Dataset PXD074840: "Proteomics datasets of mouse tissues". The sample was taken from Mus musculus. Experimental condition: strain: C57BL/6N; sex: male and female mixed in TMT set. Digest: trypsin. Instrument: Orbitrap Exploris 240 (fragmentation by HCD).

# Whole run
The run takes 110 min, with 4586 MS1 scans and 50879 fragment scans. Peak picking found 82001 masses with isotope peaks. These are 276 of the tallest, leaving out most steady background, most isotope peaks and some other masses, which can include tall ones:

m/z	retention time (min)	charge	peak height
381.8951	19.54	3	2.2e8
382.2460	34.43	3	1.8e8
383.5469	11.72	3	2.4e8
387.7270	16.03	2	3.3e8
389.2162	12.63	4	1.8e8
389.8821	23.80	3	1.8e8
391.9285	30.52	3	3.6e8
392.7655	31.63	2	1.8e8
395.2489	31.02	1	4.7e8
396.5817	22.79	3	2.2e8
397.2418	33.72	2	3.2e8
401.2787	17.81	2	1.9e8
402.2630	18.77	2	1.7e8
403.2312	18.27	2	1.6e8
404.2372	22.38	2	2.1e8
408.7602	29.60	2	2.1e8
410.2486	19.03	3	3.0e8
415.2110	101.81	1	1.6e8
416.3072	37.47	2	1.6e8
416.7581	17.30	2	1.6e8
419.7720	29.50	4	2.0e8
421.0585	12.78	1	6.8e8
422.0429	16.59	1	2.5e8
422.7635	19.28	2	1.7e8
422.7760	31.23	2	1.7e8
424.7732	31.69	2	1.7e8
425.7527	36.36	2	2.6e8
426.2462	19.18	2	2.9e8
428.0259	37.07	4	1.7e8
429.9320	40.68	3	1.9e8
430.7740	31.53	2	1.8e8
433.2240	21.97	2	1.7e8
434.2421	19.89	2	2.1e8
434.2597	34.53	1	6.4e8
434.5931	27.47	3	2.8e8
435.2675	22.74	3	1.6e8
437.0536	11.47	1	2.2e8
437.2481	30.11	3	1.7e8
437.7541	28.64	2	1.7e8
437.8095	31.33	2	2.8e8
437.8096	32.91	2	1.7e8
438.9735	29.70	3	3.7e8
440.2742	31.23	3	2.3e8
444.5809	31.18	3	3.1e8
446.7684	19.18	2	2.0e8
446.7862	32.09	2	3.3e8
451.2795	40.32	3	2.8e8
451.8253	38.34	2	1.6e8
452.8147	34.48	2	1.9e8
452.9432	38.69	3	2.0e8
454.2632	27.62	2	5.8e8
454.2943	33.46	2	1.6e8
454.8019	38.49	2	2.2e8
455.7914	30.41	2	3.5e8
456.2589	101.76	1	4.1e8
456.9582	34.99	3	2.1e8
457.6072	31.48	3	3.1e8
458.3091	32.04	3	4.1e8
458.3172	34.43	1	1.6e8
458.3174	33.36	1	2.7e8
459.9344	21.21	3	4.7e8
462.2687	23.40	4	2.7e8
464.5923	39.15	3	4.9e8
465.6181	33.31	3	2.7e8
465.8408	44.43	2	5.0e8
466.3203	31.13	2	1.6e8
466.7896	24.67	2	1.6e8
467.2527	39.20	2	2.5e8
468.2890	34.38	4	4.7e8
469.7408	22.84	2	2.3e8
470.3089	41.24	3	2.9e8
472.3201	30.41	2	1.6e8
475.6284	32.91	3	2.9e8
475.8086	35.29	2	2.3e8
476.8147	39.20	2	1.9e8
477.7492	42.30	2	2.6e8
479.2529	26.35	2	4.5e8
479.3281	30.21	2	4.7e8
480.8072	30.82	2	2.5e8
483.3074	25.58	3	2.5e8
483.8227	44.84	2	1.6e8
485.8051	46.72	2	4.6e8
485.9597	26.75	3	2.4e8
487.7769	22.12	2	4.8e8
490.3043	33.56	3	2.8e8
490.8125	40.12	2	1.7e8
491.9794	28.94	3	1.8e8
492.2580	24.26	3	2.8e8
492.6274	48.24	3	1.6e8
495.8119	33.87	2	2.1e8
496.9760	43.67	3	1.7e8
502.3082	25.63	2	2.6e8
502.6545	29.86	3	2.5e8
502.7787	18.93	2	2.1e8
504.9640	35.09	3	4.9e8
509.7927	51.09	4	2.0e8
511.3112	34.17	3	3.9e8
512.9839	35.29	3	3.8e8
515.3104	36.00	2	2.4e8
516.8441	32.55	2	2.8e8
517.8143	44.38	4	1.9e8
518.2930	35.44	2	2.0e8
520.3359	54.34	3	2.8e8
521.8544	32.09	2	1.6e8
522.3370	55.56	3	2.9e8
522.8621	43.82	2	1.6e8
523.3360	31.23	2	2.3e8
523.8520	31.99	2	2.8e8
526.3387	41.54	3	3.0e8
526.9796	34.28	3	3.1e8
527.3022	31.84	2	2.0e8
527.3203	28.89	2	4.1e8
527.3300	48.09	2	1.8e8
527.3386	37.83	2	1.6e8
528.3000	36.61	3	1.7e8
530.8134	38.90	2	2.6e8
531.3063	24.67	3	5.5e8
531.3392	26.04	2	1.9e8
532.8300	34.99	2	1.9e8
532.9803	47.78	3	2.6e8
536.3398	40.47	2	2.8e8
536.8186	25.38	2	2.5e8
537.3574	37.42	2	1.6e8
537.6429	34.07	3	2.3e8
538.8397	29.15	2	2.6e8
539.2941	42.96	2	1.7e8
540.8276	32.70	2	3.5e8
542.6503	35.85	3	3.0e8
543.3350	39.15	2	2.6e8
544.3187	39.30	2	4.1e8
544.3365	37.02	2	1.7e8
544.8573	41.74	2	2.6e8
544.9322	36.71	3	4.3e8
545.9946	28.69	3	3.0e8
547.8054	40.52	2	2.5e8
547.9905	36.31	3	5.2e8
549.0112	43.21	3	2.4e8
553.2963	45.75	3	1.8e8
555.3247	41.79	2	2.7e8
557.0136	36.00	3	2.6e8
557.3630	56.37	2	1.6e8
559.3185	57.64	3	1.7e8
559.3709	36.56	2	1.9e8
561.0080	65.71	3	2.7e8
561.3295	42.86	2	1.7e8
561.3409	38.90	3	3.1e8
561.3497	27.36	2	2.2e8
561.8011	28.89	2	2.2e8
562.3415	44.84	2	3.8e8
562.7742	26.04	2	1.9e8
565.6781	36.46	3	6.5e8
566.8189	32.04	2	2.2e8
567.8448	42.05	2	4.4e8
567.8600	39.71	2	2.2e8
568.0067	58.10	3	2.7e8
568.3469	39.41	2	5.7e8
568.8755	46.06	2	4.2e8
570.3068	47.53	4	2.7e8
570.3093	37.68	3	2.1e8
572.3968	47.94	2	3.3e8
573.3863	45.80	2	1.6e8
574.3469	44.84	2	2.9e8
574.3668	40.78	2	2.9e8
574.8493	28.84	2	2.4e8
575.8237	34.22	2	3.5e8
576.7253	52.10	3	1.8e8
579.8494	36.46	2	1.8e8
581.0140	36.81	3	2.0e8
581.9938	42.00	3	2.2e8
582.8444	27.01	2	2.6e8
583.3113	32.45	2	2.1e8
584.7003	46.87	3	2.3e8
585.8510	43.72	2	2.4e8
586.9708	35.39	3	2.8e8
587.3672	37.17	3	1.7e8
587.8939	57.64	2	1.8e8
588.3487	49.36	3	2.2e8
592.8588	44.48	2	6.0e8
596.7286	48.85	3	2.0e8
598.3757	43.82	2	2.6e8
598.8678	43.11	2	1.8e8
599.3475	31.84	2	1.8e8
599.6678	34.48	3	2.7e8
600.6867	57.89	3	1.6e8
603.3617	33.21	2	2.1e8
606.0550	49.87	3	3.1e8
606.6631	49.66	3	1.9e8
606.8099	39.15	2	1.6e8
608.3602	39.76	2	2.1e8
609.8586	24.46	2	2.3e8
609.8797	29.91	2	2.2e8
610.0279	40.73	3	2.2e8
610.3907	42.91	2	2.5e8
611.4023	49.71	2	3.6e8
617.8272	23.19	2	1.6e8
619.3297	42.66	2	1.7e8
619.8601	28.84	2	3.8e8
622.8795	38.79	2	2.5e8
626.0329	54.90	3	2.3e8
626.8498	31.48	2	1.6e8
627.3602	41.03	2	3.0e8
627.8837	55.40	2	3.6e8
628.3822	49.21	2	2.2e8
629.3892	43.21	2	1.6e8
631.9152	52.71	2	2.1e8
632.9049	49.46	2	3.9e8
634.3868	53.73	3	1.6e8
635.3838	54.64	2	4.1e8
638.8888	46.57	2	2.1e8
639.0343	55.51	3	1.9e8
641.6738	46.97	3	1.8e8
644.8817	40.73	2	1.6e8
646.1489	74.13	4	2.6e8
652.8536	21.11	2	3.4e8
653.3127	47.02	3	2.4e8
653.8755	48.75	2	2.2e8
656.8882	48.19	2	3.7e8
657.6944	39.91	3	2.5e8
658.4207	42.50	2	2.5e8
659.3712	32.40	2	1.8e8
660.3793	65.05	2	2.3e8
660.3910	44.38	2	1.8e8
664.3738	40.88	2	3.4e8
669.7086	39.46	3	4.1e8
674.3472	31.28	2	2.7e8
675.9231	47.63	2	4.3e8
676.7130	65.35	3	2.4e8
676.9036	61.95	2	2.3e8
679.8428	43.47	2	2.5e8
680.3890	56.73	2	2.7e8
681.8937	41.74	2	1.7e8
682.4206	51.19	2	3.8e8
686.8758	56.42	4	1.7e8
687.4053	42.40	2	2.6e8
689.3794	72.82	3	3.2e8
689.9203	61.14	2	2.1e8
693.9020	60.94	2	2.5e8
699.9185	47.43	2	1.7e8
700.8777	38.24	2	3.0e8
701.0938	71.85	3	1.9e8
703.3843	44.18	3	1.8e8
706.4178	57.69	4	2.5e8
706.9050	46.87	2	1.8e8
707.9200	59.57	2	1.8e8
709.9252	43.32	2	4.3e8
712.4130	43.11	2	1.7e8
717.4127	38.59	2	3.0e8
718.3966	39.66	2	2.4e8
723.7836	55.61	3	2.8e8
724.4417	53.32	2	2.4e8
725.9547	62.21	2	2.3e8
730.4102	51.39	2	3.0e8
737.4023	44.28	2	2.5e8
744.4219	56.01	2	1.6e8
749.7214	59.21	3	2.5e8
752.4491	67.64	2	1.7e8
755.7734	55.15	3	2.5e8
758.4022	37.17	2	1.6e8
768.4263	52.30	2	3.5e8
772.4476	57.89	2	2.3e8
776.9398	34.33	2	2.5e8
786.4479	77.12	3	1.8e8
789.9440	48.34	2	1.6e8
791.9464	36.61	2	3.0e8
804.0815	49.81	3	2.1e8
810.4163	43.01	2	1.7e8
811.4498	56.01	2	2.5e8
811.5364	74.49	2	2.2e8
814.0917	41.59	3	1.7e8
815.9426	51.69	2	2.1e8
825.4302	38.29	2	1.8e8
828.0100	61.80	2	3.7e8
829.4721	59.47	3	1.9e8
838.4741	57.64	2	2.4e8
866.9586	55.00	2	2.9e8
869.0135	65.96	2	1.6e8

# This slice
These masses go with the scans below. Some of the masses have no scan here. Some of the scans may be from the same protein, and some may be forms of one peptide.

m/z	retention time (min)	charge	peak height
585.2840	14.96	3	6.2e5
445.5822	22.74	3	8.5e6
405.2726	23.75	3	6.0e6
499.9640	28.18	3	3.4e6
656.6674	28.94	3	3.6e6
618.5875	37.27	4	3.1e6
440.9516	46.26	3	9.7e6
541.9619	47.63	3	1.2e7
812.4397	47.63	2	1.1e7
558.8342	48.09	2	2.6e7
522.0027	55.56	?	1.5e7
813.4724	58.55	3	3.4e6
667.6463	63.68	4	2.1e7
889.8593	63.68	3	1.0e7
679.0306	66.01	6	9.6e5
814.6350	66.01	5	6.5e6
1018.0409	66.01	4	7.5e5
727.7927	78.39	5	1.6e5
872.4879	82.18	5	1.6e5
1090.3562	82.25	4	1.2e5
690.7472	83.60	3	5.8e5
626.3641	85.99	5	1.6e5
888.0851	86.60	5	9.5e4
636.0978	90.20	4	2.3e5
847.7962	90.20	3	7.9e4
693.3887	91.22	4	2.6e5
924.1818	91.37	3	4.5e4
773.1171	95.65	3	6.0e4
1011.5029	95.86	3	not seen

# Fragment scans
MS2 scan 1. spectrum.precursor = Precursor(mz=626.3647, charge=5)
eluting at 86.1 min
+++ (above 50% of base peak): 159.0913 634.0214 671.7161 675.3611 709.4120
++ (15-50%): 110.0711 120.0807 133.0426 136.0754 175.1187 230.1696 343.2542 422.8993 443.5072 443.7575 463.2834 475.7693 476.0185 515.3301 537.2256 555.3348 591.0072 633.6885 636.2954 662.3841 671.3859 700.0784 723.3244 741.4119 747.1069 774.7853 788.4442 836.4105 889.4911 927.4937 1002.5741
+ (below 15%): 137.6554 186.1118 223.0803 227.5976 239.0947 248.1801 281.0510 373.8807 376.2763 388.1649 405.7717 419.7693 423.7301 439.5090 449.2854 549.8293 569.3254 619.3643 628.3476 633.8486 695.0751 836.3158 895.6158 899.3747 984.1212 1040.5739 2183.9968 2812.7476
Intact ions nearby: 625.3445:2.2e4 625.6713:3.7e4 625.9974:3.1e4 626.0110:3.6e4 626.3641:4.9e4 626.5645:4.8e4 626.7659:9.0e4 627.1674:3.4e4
Leading candidate: (+229.16)-K(+229.16)NHSPDEFK(+229.16)ELILTLC(+57.02)NLIR (99%)
From: Enoyl-[acyl-carrier-protein] reductase, mitochondrial (Mecr, Q9DCS3)
Labelled peaks: {"y1": 175.1187, "y4": 515.3301, "y5": 675.3611, "y6": 788.4442, "y7": 889.4911, "y8": 1002.5741, "b3++": 419.7693, "b4++": 463.2834, "b6++": 569.3254, "b7++": 633.8486, "b7+++": 422.8993, "b9+++": 591.0072, "b10+++": 634.0214, "b11+++": 671.7161, "b12+++": 709.4120, "b13+++": 747.1069, "int(LC(+57.02)N)": 388.1649, "imm H": 110.0711, "imm F": 120.0807, "imm C(cam)": 133.0426, "cleaved tag": 230.1696}

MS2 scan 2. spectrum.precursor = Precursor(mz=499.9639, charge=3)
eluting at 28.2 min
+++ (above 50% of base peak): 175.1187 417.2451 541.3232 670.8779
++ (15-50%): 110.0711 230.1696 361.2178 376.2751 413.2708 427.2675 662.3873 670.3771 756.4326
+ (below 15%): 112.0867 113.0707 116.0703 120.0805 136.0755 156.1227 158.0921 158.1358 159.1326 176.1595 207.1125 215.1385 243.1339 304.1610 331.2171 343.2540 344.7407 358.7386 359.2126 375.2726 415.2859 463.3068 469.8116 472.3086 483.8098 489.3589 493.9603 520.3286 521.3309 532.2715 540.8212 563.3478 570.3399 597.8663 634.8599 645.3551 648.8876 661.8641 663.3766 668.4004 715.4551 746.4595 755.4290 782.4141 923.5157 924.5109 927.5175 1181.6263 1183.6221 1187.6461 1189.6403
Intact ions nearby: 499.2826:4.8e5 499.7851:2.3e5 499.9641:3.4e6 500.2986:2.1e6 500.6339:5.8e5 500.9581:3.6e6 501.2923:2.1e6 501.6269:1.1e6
Leading candidate: (+229.16)-EK(+229.16)HLDLER (99%)
From: Adenosine kinase (Adk, P55264)
Labelled peaks: {"y1": 175.1187, "y2": 304.1610, "y3": 417.2451, "y4": 532.2715, "y5": 645.3551, "y6": 782.4141, "y7++": 570.3399, "b1": 359.2126, "b2++": 358.7386, "b3++": 427.2675, "b4++": 483.8098, "b5++": 541.3232, "b6++": 597.8663, "b7++": 662.3873, "y1-NH3": 158.0921, "a1": 331.2171, "p-H2O+++": 493.9603, "int(LE-CO)": 215.1385, "int(LE)": 243.1339, "imm H": 110.0711, "imm R-NH3": 112.0867, "cleaved tag": 230.1696}

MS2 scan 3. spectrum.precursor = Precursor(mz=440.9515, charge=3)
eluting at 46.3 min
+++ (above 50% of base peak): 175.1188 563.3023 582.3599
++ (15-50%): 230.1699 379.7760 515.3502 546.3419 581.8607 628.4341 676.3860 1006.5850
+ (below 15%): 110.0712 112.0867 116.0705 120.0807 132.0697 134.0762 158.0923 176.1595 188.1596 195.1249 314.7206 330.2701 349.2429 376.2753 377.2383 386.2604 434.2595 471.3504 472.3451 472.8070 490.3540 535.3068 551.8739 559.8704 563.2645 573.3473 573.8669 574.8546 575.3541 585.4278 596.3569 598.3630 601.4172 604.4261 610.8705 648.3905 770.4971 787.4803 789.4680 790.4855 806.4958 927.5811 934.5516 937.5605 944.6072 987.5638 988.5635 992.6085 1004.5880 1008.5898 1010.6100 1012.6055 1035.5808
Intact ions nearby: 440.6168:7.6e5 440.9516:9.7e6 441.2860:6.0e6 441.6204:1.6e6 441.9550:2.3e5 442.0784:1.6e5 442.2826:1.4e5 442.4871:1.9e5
Leading candidate: (+229.16)-FGEILK(+229.16)R (99%)
From: Adenosine kinase (Adk, P55264)
Labelled peaks: {"y1": 175.1188, "y4++": 379.7760, "y6": 944.6072, "y6++": 472.8070, "b1": 377.2383, "b2": 434.2595, "b3": 563.3023, "b4": 676.3860, "b5": 789.4680, "b6++": 573.8669, "y1-NH3": 158.0923, "y2-NH3": 515.3502, "y3-NH3": 628.4341, "y3-NH3++": 314.7206, "y6-NH3": 927.5811, "a1": 349.2429, "a3": 535.3068, "a4": 648.3905, "int(LK(+229.16))": 471.3504, "imm R-NH3": 112.0867, "imm F": 120.0807, "cleaved tag": 230.1699}

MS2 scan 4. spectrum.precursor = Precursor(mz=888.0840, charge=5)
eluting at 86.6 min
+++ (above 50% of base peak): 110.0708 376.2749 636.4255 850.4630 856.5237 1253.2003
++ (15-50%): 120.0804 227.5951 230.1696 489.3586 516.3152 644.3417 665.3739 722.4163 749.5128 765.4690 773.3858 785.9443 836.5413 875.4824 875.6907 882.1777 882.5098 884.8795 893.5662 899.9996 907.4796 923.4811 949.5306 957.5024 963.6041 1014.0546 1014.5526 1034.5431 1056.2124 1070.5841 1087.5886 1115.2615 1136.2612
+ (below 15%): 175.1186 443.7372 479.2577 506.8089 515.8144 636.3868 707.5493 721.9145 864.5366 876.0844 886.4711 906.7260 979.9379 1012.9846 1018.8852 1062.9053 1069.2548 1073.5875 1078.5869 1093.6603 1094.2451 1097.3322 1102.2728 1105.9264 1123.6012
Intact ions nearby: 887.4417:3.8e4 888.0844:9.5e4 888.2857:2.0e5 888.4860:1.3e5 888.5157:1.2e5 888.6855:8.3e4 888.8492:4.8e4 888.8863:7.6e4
Leading candidate: (+229.16)-DLADELALVDVM(+15.99)EDK(+229.16)LK(+229.16)GEMMDLQHGSLFLK(+229.16) (35%); (+229.16)-DLADELALVDVMEDK(+229.16)LK(+229.16)GEM(+15.99)MDLQHGSLFLK(+229.16) (30%); (+229.16)-DLADELALVDVMEDK(+229.16)LK(+229.16)GEMM(+15.99)DLQHGSLFLK(+229.16) (25%)
The doubt is over which residue is modified.
From: L-lactate dehydrogenase A chain (Ldha, P06151)
Labelled peaks (best match): {"y1": 376.2749, "y2": 489.3586, "y3": 636.4255, "y4": 749.5128, "y5": 836.5413, "y6": 893.5662, "y7++": 515.8144, "y9++": 636.3868, "b4": 644.3417, "b5": 773.3858, "b6": 886.4711, "b7": 957.5024, "b8": 1070.5841, "b24+++": 1136.2612, "y7-H2O++": 506.8089, "y15-H2O++": 1087.5886, "imm H": 110.0708, "imm F": 120.0804, "cleaved tag": 230.1696, "y7++ isotope": 516.3152}

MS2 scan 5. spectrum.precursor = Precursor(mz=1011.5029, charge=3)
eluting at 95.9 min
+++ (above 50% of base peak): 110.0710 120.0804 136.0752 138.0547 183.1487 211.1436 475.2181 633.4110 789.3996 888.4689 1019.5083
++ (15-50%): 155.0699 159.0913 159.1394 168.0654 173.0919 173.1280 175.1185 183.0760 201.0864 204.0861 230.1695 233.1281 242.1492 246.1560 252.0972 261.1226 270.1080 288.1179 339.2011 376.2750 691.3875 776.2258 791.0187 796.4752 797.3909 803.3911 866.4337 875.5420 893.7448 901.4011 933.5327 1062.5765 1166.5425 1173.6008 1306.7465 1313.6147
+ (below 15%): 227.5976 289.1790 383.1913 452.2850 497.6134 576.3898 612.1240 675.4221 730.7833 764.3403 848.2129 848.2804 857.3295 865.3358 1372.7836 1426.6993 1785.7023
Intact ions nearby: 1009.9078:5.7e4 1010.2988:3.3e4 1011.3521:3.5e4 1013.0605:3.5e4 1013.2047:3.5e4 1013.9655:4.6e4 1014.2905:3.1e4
Leading candidate: (+229.16)-EALMDVMPYVDILFGNETEAATFAR (90%)
From: Adenosine kinase (Adk, P55264)
Labelled peaks: {"y1": 175.1185, "y2": 246.1560, "y8": 866.4337, "y11": 1166.5425, "y12": 1313.6147, "y13": 1426.6993, "b5": 789.3996, "b6": 888.4689, "b7": 1019.5083, "int(PYVD)": 475.2181, "imm F": 120.0804, "imm Y": 136.0752, "cleaved tag": 230.1695}

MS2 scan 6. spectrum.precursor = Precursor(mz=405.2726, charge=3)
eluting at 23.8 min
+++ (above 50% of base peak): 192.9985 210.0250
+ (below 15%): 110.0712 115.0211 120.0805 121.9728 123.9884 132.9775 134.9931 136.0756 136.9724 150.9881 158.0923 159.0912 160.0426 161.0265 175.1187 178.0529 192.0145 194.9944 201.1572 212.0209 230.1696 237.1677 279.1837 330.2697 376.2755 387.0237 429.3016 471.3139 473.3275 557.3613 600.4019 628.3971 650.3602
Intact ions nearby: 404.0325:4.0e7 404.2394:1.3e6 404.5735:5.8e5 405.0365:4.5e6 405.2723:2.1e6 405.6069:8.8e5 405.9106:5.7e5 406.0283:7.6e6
Leading candidate: K(+229.16)AQALPK(+229.16) (60%)
From: Adenosine kinase (Adk, P55264), if the peptide is right
Labelled peaks: {"y1": 376.2755, "y2": 473.3275, "y2++": 237.1677, "b2": 429.3016, "b3": 557.3613, "b3++": 279.1837, "b4": 628.3971, "a1": 330.2697, "a4": 600.4019, "cleaved tag": 230.1696}

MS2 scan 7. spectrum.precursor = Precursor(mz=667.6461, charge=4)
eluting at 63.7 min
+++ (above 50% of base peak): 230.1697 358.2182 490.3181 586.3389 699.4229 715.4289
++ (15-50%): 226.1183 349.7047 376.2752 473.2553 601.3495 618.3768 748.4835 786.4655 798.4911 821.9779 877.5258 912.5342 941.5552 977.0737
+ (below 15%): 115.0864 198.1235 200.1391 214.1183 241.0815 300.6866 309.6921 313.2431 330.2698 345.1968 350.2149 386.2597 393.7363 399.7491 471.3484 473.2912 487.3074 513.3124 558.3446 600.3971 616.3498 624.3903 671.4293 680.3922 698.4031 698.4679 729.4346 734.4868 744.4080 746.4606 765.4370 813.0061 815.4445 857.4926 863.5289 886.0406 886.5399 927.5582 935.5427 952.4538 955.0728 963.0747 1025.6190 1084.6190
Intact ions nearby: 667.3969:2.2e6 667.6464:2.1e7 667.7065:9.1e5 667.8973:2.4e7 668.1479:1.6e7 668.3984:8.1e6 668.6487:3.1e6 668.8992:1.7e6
Leading candidate: (+229.16)-DQLIVNLLK(+229.16)EEQAPQNK(+229.16) (99%)
From: L-lactate dehydrogenase A chain (Ldha, P06151)
Labelled peaks: {"y1": 376.2752, "y2": 490.3181, "y3": 618.3768, "y3++": 309.6921, "y4": 715.4289, "y4++": 358.2182, "y5": 786.4655, "y5++": 393.7363, "y9++": 765.4370, "y10++": 821.9779, "y12++": 935.5427, "b1": 345.1968, "b2": 473.2553, "b3": 586.3389, "b4": 699.4229, "b5": 798.4911, "b6": 912.5342, "b7": 1025.6190, "b9++": 748.4835, "b10++": 813.0061, "b11++": 877.5258, "b12++": 941.5552, "b13++": 977.0737, "y2-NH3": 473.2912, "y3-NH3": 601.3495, "y4-NH3": 698.4031, "y4-NH3++": 349.7047, "a3": 558.3446, "a4": 671.4293, "int(PQ-CO)": 198.1235, "int(VN)": 214.1183, "int(PQ)": 226.1183, "int(LK(+229.16))": 471.3484, "int(K(+229.16)E)": 487.3074, "int(K(+229.16)EE)": 616.3498, "int(LK(+229.16)EE)": 729.4346, "int(K(+229.16)EEQ)": 744.4080, "cleaved tag": 230.1697}

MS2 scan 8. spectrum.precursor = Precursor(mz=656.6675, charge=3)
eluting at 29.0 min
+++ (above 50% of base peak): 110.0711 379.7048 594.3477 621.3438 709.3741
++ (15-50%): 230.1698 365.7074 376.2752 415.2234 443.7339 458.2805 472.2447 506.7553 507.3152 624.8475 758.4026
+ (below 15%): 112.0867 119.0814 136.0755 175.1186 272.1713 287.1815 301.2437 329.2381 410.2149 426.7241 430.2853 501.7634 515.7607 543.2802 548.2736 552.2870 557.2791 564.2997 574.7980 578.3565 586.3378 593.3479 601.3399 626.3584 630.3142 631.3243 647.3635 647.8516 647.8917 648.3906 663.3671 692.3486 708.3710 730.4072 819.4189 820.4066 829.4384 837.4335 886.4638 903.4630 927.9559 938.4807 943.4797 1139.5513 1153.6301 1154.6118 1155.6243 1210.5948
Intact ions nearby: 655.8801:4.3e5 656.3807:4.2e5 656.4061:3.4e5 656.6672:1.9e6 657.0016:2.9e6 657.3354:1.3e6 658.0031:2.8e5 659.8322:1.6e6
Leading candidate: (+229.16)-VEYHAGGSTQN(+0.98)SMK(+229.16) (99%)
From: Adenosine kinase (Adk, P55264)
Labelled peaks: {"y1": 376.2752, "y2": 507.3152, "y3": 594.3477, "y4": 709.3741, "y5": 837.4335, "y6": 938.4807, "y9": 1139.5513, "y10": 1210.5948, "b1": 329.2381, "b2": 458.2805, "b3": 621.3438, "b4": 758.4026, "b4++": 379.7048, "b5": 829.4384, "b5++": 415.2234, "b6": 886.4638, "b6++": 443.7339, "b7": 943.4797, "b7++": 472.2447, "b8++": 515.7607, "b10++": 630.3142, "y4-NH3": 692.3486, "y5-H2O": 819.4189, "y5-NH3": 820.4066, "y5-H2O++": 410.2149, "b8-H2O++": 506.7553, "b9-H2O++": 557.2791, "a1": 301.2437, "a2": 430.2853, "a3": 593.3479, "a4": 730.4072, "imm H": 110.0711, "imm Y": 136.0755, "cleaved tag": 230.1698}

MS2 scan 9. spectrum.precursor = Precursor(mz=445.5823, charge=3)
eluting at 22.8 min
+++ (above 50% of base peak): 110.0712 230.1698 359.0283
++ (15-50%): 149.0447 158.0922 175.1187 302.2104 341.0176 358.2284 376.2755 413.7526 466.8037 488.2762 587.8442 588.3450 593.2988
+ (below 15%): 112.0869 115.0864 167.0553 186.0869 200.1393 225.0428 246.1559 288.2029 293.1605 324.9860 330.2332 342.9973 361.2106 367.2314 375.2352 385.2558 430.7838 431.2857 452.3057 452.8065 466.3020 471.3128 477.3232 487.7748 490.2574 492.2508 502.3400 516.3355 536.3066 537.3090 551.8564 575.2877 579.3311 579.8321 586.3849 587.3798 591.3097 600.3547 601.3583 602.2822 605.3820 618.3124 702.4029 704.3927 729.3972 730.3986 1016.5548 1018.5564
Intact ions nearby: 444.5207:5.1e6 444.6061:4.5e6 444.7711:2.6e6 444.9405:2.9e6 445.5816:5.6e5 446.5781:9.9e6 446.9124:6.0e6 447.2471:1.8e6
Leading candidate: (+229.16)-MMTHQTK(+229.16) (99%)
From: NADH-ubiquinone oxidoreductase chain 2 (mt-Nd2, P03893)
Labelled peaks: {"y1": 376.2755, "y2": 477.3232, "y3": 605.3820, "b1": 361.2106, "b2": 492.2508, "b3": 593.2988, "b3-H2O": 575.2877, "imm H": 110.0712, "cleaved tag": 230.1698}

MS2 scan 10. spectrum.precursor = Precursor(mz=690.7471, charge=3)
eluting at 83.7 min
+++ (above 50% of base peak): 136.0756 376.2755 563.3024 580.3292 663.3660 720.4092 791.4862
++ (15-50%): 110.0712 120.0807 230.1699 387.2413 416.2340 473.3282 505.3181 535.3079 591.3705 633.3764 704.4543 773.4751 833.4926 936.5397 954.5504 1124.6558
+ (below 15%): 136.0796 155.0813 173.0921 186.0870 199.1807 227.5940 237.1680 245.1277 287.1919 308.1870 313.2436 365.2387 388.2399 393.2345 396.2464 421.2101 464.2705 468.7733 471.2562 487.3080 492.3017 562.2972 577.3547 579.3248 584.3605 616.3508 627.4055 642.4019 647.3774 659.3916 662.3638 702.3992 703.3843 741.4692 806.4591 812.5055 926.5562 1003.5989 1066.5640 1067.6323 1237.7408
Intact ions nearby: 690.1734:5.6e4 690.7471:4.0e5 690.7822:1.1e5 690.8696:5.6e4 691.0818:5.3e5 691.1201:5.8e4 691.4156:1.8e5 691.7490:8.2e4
Leading candidate: (+229.16)-YVVLSYLGLLSQEK(+229.16) (99%)
From: Bcl-2-like protein 13 (Bcl2l13, P59017)
Labelled peaks: {"y1": 376.2755, "y2": 505.3181, "y3": 633.3764, "y4": 720.4092, "y5": 833.4926, "y7": 1003.5989, "b1": 393.2345, "b2": 492.3017, "b3": 591.3705, "b4": 704.4543, "b5": 791.4862, "b6": 954.5504, "b7": 1067.6323, "b8": 1124.6558, "b9": 1237.7408, "y2-H2O": 487.3080, "y3-NH3": 616.3508, "y3-H2O++": 308.1870, "y4-H2O": 702.3992, "y4-NH3": 703.3843, "b5-H2O": 773.4751, "b6-H2O": 936.5397, "a1": 365.2387, "a6": 926.5562, "int(SYLG)": 421.2101, "imm Y": 136.0756, "cleaved tag": 230.1699}

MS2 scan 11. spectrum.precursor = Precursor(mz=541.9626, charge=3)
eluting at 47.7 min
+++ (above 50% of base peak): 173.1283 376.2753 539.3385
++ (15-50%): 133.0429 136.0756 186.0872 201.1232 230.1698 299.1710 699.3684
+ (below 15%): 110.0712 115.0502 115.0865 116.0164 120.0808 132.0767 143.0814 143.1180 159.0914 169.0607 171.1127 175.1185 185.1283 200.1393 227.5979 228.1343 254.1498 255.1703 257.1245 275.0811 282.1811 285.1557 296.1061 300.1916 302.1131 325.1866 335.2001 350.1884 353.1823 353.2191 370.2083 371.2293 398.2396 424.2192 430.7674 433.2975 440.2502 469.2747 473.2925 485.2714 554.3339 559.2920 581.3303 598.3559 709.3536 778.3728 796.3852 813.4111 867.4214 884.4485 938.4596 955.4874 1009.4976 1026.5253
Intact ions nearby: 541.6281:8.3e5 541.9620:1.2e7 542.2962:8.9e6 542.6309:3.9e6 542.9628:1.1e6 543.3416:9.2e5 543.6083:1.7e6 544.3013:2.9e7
Leading candidate: SLVANLAAANC(+57.02)YK(+229.16) (99%)
From: Adenosine kinase (Adk, P55264)
Labelled peaks: {"y1": 376.2753, "y2": 539.3385, "y3": 699.3684, "y3++": 350.1884, "y4": 813.4111, "y5": 884.4485, "y6": 955.4874, "y7": 1026.5253, "b2": 201.1232, "b3": 300.1916, "b4": 371.2293, "b5": 485.2714, "b6": 598.3559, "y4-NH3": 796.3852, "y5-NH3": 867.4214, "y6-NH3": 938.4596, "y7-NH3": 1009.4976, "b3-H2O": 282.1811, "b4-H2O": 353.2191, "b6-NH3": 581.3303, "a2": 173.1283, "int(AA-CO)": 115.0865, "int(AA)": 143.0814, "int(VA-CO)": 143.1180, "int(VA)": 171.1127, "int(LA)": 185.1283, "int(AN)": 186.0872, "int(NL-CO)": 200.1393, "int(NL)": 228.1343, "int(AAN)": 257.1245, "int(NC(+57.02))": 275.0811, "int(VAN)": 285.1557, "int(ANL)": 299.1710, "int(ANLA)": 370.2083, "int(LVAN)": 398.2396, "imm C(cam)": 133.0429, "imm Y": 136.0756, "cleaved tag": 230.1698}

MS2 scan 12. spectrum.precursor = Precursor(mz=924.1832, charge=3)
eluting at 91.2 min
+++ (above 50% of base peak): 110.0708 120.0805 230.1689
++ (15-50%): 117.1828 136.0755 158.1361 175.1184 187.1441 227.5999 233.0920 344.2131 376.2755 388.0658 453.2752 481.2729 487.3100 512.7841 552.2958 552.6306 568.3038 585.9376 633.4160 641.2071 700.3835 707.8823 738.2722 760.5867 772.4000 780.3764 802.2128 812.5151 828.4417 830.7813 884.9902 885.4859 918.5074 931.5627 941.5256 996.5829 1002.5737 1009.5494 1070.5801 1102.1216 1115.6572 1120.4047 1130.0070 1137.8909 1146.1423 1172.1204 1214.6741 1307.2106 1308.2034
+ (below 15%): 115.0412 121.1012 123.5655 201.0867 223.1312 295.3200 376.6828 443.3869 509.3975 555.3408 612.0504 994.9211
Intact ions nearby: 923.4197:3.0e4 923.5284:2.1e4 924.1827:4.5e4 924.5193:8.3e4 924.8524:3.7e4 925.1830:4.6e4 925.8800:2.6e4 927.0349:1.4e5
Leading candidate: (+229.16)-NHSPDEFK(+229.16)ELILTLC(+57.02)NLIR (99%)
From: Enoyl-[acyl-carrier-protein] reductase, mitochondrial (Mecr, Q9DCS3)
Labelled peaks: {"y1": 175.1184, "y8": 1002.5737, "y9": 1115.6572, "y13++": 931.5627, "y16++": 1102.1216, "b1": 344.2131, "b2": 481.2729, "b3": 568.3038, "b5": 780.3764, "b10++": 828.4417, "b11++": 884.9902, "b12++": 941.5256, "a2": 453.2752, "p-NH3+++": 918.5074, "imm H": 110.0708, "imm F": 120.0805, "cleaved tag": 230.1689, "b11++ isotope": 885.4859}

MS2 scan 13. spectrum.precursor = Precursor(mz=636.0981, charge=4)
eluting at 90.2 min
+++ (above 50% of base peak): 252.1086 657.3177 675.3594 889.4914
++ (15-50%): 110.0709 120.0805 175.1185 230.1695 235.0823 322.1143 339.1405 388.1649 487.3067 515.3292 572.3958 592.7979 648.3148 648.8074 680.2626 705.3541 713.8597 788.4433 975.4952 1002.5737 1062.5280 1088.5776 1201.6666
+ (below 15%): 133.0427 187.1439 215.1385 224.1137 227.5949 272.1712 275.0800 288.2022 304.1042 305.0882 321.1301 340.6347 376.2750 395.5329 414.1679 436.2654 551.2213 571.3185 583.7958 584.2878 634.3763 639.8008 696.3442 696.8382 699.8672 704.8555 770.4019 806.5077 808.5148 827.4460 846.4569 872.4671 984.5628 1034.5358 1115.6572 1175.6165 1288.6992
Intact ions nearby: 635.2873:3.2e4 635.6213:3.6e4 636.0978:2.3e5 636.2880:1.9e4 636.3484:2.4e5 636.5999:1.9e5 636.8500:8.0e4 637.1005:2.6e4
Against scan 12, this peptide measures about 229.16 Da lighter. Shared peaks include scan 12's y1, y8 and y9. Shifted by that mass, divided by the ion's charge: that scan's b2 to 252.1086, b3 to 339.1405, b5 to 551.2213, b10++ to 713.8597, b11++ to 770.4019.
Leading candidate: NHSPDEFK(+229.16)ELILTLC(+57.02)NLIR (99%)
From: Enoyl-[acyl-carrier-protein] reductase, mitochondrial (Mecr, Q9DCS3)
Labelled peaks: {"y1": 175.1185, "y2": 288.2022, "y4": 515.3292, "y5": 675.3594, "y6": 788.4433, "y7": 889.4914, "y8": 1002.5737, "y9": 1115.6572, "b2": 252.1086, "b3": 339.1405, "b5": 551.2213, "b6": 680.2626, "b6++": 340.6347, "b7++": 414.1679, "b8++": 592.7979, "b8+++": 395.5329, "b9++": 657.3177, "b10++": 713.8597, "b11++": 770.4019, "y7-NH3": 872.4671, "y8-H2O": 984.5628, "b2-NH3": 235.0823, "b3-H2O": 321.1301, "b3-NH3": 322.1143, "b8-H2O++": 583.7958, "b8-NH3++": 584.2878, "b9-H2O++": 648.3148, "b9-NH3++": 648.8074, "b10-H2O++": 704.8555, "b10-NH3++": 705.3541, "b16-NH3++": 1062.5280, "b18-NH3++": 1175.6165, "a2": 224.1137, "int(LT-CO)": 187.1439, "int(LT)": 215.1385, "int(C(+57.02)N)": 275.0800, "int(LC(+57.02)N)": 388.1649, "int(K(+229.16)E)": 487.3067, "int(EFK(+229.16))": 634.3763, "int(PDEFK(+229.16))": 846.4569, "int(PDEFK(+229.16)E)": 975.4952, "imm H": 110.0709, "imm F": 120.0805, "imm C(cam)": 133.0427, "cleaved tag": 230.1695}

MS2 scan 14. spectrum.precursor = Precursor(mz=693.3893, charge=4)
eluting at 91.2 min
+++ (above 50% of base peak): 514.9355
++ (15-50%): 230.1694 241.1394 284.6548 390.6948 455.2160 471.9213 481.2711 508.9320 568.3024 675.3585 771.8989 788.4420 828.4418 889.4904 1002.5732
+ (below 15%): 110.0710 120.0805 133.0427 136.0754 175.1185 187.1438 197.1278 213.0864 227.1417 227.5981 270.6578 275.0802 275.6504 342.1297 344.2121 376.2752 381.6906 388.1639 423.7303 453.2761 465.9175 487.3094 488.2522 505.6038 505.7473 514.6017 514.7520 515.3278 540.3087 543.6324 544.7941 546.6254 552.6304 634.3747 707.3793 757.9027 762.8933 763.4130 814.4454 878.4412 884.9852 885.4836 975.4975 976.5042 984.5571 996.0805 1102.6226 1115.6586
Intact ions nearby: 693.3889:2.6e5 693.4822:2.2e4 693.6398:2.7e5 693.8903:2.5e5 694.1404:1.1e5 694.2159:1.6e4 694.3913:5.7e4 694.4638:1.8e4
Same neutral mass as scan 12, at another charge and at about the same time. Shared peaks include that scan's b1, b2, b3, b10++, b11++, y1, y8 and y9.
Leading candidate: (+229.16)-NHSPDEFK(+229.16)ELILTLC(+57.02)NLIR (99%)
From: Enoyl-[acyl-carrier-protein] reductase, mitochondrial (Mecr, Q9DCS3)
Labelled peaks: {"y1": 175.1185, "y4": 515.3278, "y5": 675.3585, "y6": 788.4420, "y7": 889.4904, "y8": 1002.5732, "y9": 1115.6586, "y14++": 996.0805, "b1": 344.2121, "b2": 481.2711, "b2++": 241.1394, "b3": 568.3024, "b3++": 284.6548, "b5++": 390.6948, "b6++": 455.2160, "b8++": 707.3793, "b8+++": 471.9213, "b9++": 771.8989, "b9+++": 514.9355, "b10++": 828.4418, "b10+++": 552.6304, "b11++": 884.9852, "y8-H2O": 984.5571, "b3-H2O++": 275.6504, "b5-H2O++": 381.6906, "b9-H2O++": 762.8933, "a2": 453.2761, "a3": 540.3087, "int(PD)": 213.0864, "int(C(+57.02)N)": 275.0802, "int(PDE)": 342.1297, "int(LC(+57.02)N)": 388.1639, "int(K(+229.16)E)": 487.3094, "int(LTLC(+57.02))": 488.2522, "int(EFK(+229.16))": 634.3747, "int(EFK(+229.16)E)": 763.4130, "int(PDEFK(+229.16)E)": 975.4975, "imm H": 110.0710, "imm F": 120.0805, "imm C(cam)": 133.0427, "cleaved tag": 230.1694, "b11++ isotope": 885.4836, "int(PDEFK(+229.16)E) isotope": 976.5042}

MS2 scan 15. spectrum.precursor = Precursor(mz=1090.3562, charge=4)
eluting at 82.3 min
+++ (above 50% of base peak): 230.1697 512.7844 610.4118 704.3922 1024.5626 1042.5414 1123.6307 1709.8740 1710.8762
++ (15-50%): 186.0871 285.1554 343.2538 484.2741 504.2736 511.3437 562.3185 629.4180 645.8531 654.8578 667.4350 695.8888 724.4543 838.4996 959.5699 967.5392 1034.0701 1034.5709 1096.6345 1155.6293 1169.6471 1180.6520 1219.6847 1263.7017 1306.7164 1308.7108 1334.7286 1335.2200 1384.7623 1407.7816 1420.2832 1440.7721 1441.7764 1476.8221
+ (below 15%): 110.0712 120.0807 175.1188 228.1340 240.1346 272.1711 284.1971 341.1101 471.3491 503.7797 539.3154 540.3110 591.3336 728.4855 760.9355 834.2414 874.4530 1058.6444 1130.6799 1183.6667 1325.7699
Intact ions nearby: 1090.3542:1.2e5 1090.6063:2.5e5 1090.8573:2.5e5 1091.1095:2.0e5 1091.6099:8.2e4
Leading candidate: (+229.16)-LPAVGGNEGVGQVIAVGSSVSALK(+229.16)PGDWVIPANAGLGTWR (99%)
From: Enoyl-[acyl-carrier-protein] reductase, mitochondrial (Mecr, Q9DCS3)
Labelled peaks: {"y1": 175.1188, "y8": 874.4530, "y10": 1042.5414, "y11": 1155.6293, "y13": 1440.7721, "y16": 1709.8740, "y17++": 1034.0701, "y20++": 1169.6471, "y24++": 1334.7286, "b1": 343.2538, "b3": 511.3437, "b4": 610.4118, "b5": 667.4350, "b6": 724.4543, "b7": 838.4996, "b8": 967.5392, "b9": 1024.5626, "b10": 1123.6307, "b11": 1180.6520, "b12": 1308.7108, "b13": 1407.7816, "int(GQ)": 186.0871, "int(QV)": 228.1340, "int(VIA)": 284.1971, "int(VGQ)": 285.1554, "int(LK(+229.16))": 471.3491, "int(SALK(+229.16))": 629.4180, "cleaved tag": 230.1697, "y17++ isotope": 1034.5709, "y24++ isotope": 1335.2200, "y13 isotope": 1441.7764, "y16 isotope": 1710.8762}

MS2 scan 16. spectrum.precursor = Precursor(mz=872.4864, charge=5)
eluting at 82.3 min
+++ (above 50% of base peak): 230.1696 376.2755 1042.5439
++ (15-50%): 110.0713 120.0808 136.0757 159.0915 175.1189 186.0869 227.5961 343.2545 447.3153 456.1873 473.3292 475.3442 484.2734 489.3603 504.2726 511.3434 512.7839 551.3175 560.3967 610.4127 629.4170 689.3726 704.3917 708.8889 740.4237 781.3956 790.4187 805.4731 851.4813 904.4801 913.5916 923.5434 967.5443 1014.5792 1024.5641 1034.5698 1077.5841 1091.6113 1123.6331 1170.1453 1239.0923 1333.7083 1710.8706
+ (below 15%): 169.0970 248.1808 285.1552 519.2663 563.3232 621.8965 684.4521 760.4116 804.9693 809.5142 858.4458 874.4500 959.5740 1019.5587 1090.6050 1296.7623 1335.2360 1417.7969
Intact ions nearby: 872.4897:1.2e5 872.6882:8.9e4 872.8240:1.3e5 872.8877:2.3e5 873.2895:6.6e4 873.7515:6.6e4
Same neutral mass as scan 15, in a different charge state and at about the same time. Recurring here: that scan's b3, b4, b8, b9, b10, y1, y8 and y10.
Leading candidate: (+229.16)-LPAVGGNEGVGQVIAVGSSVSALK(+229.16)PGDWVIPANAGLGTWR (90%)
From: Enoyl-[acyl-carrier-protein] reductase, mitochondrial (Mecr, Q9DCS3)
Labelled peaks: {"y1": 175.1189, "y4": 519.2663, "y6": 689.3726, "y7": 760.4116, "y8": 874.4500, "y10": 1042.5439, "y18++": 1090.6050, "b1": 343.2545, "b3": 511.3434, "b4": 610.4127, "b8": 967.5443, "b9": 1024.5641, "b10": 1123.6331, "int(VGQ)": 285.1552, "int(PGDW)": 456.1873, "int(SALK(+229.16))": 629.4170, "imm W": 159.0915, "cleaved tag": 230.1696}

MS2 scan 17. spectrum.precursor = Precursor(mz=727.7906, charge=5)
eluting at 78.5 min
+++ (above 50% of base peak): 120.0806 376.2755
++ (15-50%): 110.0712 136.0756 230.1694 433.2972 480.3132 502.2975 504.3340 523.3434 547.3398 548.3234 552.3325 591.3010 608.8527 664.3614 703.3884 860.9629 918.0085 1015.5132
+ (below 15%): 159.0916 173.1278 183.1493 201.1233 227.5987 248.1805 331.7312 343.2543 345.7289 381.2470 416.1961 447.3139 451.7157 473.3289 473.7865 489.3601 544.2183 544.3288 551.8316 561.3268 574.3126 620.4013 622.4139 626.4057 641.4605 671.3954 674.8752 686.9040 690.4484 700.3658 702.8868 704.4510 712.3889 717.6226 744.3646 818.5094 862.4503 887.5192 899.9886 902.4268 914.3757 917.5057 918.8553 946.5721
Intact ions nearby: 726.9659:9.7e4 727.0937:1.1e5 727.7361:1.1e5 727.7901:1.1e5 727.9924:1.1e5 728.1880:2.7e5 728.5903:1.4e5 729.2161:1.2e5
Leading candidate: (+229.16)-IHPLAGQGVNMGFGDISSLVHHLSTAAFN(+0.98)GK(+229.16) (70%)
From: Ubiquinone biosynthesis monooxygenase COQ6, mitochondrial (Coq6, Q8R1S0), if the peptide is right
Labelled peaks: {"y1": 376.2755, "y2": 433.2972, "y3": 548.3234, "y15++": 899.9886, "b1": 343.2543, "b2": 480.3132, "b4": 690.4484, "b4++": 345.7289, "b5++": 381.2470, "b6": 818.5094, "b7": 946.5721, "b7++": 473.7865, "b8++": 502.2975, "b9++": 551.8316, "b10++": 608.8527, "b12++": 702.8868, "b15++": 862.4503, "int(IS-CO)": 173.1278, "int(IS)": 201.1233, "imm H": 110.0712, "imm F": 120.0806, "cleaved tag": 230.1694}

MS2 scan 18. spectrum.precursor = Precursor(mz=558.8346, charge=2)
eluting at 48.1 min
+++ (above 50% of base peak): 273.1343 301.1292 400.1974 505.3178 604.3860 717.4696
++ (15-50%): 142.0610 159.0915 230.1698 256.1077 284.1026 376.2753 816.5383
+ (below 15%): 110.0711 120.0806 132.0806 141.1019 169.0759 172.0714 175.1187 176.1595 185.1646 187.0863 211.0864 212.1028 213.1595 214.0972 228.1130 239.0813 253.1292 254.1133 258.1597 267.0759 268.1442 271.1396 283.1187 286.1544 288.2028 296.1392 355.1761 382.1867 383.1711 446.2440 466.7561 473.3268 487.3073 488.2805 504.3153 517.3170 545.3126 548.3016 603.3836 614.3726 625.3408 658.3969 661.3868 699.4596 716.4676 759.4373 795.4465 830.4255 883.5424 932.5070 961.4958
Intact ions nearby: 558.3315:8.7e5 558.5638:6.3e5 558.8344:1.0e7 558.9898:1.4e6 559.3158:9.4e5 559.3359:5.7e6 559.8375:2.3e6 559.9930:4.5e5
Leading candidate: NWVLVEK(+229.16) (99%)
From: Adenosine kinase (Adk, P55264)
Labelled peaks: {"y1": 376.2753, "y2": 505.3178, "y3": 604.3860, "y4": 717.4696, "y5": 816.5383, "b2": 301.1292, "b3": 400.1974, "y2-H2O": 487.3073, "y4-H2O": 699.4596, "b2-H2O": 283.1187, "b2-NH3": 284.1026, "b3-H2O": 382.1867, "b3-NH3": 383.1711, "a2": 273.1343, "int(VL-CO)": 185.1646, "int(VL)": 213.1595, "int(WV-CO)": 258.1597, "int(WV)": 286.1544, "imm W": 159.0915, "cleaved tag": 230.1698}

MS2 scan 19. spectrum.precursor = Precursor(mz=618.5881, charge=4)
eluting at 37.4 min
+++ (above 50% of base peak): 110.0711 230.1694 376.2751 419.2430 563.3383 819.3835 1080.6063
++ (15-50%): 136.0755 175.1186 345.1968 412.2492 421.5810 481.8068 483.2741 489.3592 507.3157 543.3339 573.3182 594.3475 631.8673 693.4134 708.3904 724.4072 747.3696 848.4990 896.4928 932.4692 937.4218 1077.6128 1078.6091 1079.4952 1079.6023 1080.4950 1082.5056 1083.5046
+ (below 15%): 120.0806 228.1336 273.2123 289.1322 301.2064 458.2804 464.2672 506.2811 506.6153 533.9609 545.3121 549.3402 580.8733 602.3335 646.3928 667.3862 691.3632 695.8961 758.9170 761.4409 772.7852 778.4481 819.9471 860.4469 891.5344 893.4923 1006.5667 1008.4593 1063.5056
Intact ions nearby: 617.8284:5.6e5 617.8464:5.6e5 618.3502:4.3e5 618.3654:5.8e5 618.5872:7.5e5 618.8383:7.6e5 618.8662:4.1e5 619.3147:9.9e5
Against scan 8, the neutral mass is about 503.34 Da heavier. Shared peaks include scan 8's y1, y2 and y3.
Leading candidate: (+229.16)-FK(+229.16)VEYHAGGSTQNSMK(+229.16) (99%)
From: Adenosine kinase (Adk, P55264)
Labelled peaks: {"y1": 376.2751, "y2": 507.3157, "y3": 594.3475, "y4": 708.3904, "b4++": 481.8068, "b5++": 563.3383, "b6++": 631.8673, "b6+++": 421.5810, "b7++": 667.3862, "b8++": 695.8961, "b8+++": 464.2672, "b9++": 724.4072, "b9+++": 483.2741, "y4-NH3": 691.3632, "b10-H2O++": 758.9170, "imm H": 110.0711, "imm F": 120.0806, "imm Y": 136.0755, "cleaved tag": 230.1694}
Probable co-eluting peptide: (+229.16)-ASANMDLMR (2+), giving y1 175.1186, y3 419.2430, b4 573.3182, b6 819.3835, b7 932.4692, y8 937.4218, b8 1063.5056

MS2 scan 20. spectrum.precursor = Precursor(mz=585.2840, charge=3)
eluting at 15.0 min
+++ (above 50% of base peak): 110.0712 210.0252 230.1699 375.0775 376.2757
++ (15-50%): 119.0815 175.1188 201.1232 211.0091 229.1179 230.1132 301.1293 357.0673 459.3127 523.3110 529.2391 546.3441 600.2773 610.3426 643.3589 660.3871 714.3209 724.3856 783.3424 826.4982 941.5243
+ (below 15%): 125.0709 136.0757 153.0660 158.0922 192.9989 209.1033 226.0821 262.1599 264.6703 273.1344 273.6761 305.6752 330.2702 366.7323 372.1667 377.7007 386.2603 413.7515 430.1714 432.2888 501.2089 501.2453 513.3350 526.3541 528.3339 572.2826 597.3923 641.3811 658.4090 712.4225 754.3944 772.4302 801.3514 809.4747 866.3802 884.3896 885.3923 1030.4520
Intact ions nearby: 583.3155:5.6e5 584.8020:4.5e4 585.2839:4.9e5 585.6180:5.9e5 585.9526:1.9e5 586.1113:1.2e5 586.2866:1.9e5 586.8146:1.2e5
Leading candidate: VEYHAGGSTQNSM(+15.99)K(+229.16) (99%)
From: Adenosine kinase (Adk, P55264)
Labelled peaks: {"y1": 376.2757, "y2": 523.3110, "y2++": 262.1599, "y3": 610.3426, "y3++": 305.6752, "y4": 724.3856, "b2": 229.1179, "b4": 529.2391, "b5": 600.2773, "b7": 714.3209, "b8": 801.3514, "b10": 1030.4520, "y2-CH4SO": 459.3127, "y3-CH4SO": 546.3441, "y3-CH4SO++": 273.6761, "y4-CH4SO": 660.3871, "b8-H2O": 783.3424, "b9-H2O": 884.3896, "a2": 201.1232, "a4": 501.2453, "a5": 572.2826, "int(YHA)": 372.1667, "int(EYH)": 430.1714, "int(EYHA)": 501.2089, "imm H": 110.0712, "imm Y": 136.0757, "cleaved tag": 230.1699, "b9-H2O isotope": 885.3923}

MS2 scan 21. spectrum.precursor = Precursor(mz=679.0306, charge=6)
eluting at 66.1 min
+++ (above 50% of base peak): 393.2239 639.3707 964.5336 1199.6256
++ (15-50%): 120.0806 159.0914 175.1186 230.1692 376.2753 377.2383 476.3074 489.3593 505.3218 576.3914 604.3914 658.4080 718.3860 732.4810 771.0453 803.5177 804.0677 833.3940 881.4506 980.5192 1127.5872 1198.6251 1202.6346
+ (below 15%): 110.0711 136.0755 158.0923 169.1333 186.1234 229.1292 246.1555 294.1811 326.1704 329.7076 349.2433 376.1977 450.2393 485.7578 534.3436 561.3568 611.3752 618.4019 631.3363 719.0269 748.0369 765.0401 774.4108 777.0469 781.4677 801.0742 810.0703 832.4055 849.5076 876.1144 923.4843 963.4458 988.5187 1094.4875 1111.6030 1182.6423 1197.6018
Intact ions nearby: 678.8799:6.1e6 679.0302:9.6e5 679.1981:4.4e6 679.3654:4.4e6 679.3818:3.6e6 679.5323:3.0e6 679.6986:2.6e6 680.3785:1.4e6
Leading candidate: (+229.16)-LGVHALSC(+57.02)HGWVLGEHGDSSVPVWSGVNVAGVSLK(+229.16) (90%)
From: L-lactate dehydrogenase A chain (Ldha, P06151)
Labelled peaks: {"y1": 376.2753, "y2": 489.3593, "y3": 576.3914, "y5": 732.4810, "y6": 803.5177, "b10++": 631.3363, "b15++": 923.4843, "b18+++": 719.0269, "b19+++": 748.0369, "b20+++": 777.0469, "b21+++": 810.0703, "imm H": 110.0711, "imm W": 159.0914, "cleaved tag": 230.1692}

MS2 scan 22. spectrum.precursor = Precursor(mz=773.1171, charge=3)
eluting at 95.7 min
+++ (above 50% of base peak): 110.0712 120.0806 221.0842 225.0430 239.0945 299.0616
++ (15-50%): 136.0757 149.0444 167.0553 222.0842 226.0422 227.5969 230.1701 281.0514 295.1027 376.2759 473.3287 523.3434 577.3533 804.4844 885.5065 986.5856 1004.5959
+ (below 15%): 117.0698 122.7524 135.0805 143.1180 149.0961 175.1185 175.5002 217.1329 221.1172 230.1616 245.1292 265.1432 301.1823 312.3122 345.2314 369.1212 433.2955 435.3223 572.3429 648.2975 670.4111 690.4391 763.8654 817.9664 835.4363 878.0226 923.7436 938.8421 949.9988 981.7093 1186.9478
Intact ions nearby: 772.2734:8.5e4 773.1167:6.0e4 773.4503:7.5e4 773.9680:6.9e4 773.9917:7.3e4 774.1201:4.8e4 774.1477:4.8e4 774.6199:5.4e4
Leading candidate: (+229.16)-VFTLNLSAPFISQFFK(+229.16) (99%)
From: Adenosine kinase (Adk, P55264)
Labelled peaks: {"y1": 376.2759, "y2": 523.3434, "y3": 670.4111, "y5": 885.5065, "b3": 577.3533, "b4": 690.4391, "b5": 804.4844, "b7": 1004.5959, "b7-H2O": 986.5856, "imm F": 120.0806, "cleaved tag": 230.1701}

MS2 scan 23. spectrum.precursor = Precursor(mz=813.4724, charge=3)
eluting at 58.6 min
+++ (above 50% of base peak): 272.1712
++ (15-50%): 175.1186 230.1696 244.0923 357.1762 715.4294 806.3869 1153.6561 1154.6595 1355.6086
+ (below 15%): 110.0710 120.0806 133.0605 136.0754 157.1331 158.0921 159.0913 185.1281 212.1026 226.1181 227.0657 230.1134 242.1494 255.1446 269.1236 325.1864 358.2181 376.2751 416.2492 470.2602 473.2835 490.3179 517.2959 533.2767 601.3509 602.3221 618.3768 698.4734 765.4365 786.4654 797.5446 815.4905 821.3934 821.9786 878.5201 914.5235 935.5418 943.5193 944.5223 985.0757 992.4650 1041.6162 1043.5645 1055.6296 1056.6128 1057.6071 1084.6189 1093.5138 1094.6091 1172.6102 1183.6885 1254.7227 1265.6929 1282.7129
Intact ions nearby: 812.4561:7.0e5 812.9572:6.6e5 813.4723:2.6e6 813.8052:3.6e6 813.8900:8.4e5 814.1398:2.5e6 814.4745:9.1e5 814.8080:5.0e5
Against scan 7, the neutral mass is about 229.16 Da lighter. Recurring here: that scan's y2, y3, y4, y4++, y5, y9++, y10++ and y12++. Moved by the same mass: scan 7's b2 to 244.0923, b3 to 357.1762, b4 to 470.2602.
Leading candidate: DQLIVNLLK(+229.16)EEQAPQNK(+229.16) (99%)
From: L-lactate dehydrogenase A chain (Ldha, P06151)
Labelled peaks: {"y1": 376.2751, "y2": 490.3179, "y3": 618.3768, "y4": 715.4294, "y4++": 358.2181, "y5": 786.4654, "y6": 914.5235, "y7": 1043.5645, "y8": 1172.6102, "y9++": 765.4365, "y10++": 821.9786, "y11++": 878.5201, "y12++": 935.5418, "y13++": 985.0757, "y14++": 1041.6162, "b2": 244.0923, "b3": 357.1762, "b4": 470.2602, "y3-NH3": 601.3509, "b2-NH3": 227.0657, "int(NLLK(+229.16))": 698.4734, "cleaved tag": 230.1696}

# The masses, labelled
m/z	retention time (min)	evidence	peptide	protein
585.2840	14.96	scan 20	VEYHAGGSTQNSM(+15.99)K(+229.16)	Adk
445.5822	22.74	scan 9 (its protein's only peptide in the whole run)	(+229.16)-MMTHQTK(+229.16)	mt-Nd2 (rests on one peptide)
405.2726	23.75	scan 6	K(+229.16)AQALPK(+229.16) (uncertain)	Adk, if the peptide is right
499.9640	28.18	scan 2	(+229.16)-EK(+229.16)HLDLER	Adk
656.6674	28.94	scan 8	(+229.16)-VEYHAGGSTQN(+0.98)SMK(+229.16)	Adk
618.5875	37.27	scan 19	(+229.16)-FK(+229.16)VEYHAGGSTQNSMK(+229.16)	Adk
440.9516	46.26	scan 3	(+229.16)-FGEILK(+229.16)R	Adk
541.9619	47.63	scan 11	SLVANLAAANC(+57.02)YK(+229.16)	Adk
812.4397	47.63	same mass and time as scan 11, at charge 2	SLVANLAAANC(+57.02)YK(+229.16)	Adk
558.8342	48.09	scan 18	NWVLVEK(+229.16)	Adk
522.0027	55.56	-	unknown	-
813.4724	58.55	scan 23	DQLIVNLLK(+229.16)EEQAPQNK(+229.16)	Ldha
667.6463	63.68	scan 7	(+229.16)-DQLIVNLLK(+229.16)EEQAPQNK(+229.16)	Ldha
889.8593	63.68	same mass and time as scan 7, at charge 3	(+229.16)-DQLIVNLLK(+229.16)EEQAPQNK(+229.16)	Ldha
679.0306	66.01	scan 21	(+229.16)-LGVHALSC(+57.02)HGWVLGEHGDSSVPVWSGVNVAGVSLK(+229.16)	Ldha
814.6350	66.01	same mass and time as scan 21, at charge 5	(+229.16)-LGVHALSC(+57.02)HGWVLGEHGDSSVPVWSGVNVAGVSLK(+229.16)	Ldha
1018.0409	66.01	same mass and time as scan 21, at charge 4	(+229.16)-LGVHALSC(+57.02)HGWVLGEHGDSSVPVWSGVNVAGVSLK(+229.16)	Ldha
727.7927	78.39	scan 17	(+229.16)-IHPLAGQGVNMGFGDISSLVHHLSTAAFN(+0.98)GK(+229.16) (uncertain)	Coq6, if the peptide is right
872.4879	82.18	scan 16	(+229.16)-LPAVGGNEGVGQVIAVGSSVSALK(+229.16)PGDWVIPANAGLGTWR	Mecr
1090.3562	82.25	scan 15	(+229.16)-LPAVGGNEGVGQVIAVGSSVSALK(+229.16)PGDWVIPANAGLGTWR	Mecr
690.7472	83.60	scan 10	(+229.16)-YVVLSYLGLLSQEK(+229.16)	Bcl2l13
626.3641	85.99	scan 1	(+229.16)-K(+229.16)NHSPDEFK(+229.16)ELILTLC(+57.02)NLIR	Mecr
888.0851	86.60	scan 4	(+229.16)-DLADELALVDVM(+15.99)EDK(+229.16)LK(+229.16)GEMMDLQHGSLFLK(+229.16) (site uncertain)	Ldha
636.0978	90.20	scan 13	NHSPDEFK(+229.16)ELILTLC(+57.02)NLIR	Mecr
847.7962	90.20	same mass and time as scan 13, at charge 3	NHSPDEFK(+229.16)ELILTLC(+57.02)NLIR	Mecr
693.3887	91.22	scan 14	(+229.16)-NHSPDEFK(+229.16)ELILTLC(+57.02)NLIR	Mecr
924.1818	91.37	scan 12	(+229.16)-NHSPDEFK(+229.16)ELILTLC(+57.02)NLIR	Mecr
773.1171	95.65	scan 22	(+229.16)-VFTLNLSAPFISQFFK(+229.16)	Adk
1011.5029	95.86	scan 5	(+229.16)-EALMDVMPYVDILFGNETEAATFAR	Adk

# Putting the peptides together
- Scans 1, 12, 13, 14, 15 and 16: 3 peptides of Enoyl-[acyl-carrier-protein] reductase, mitochondrial (Mecr, Q9DCS3). These scans cover residues 100-139 and 317-336 of its 373 residues.
- Scans 2, 3, 5, 8, 11, 18, 19, 20 and 22: 8 peptides of Adenosine kinase (Adk, P55264). These scans cover residues 72-87, 111-117, 149-161, 163-177 and 208-248 of its 361 residues. Scan 6 may belong here too.
- Scans 4, 7, 21 and 23: 3 peptides of L-lactate dehydrogenase A chain (Ldha, P06151). These scans cover residues 6-22, 43-73 and 178-212 of its 332 residues.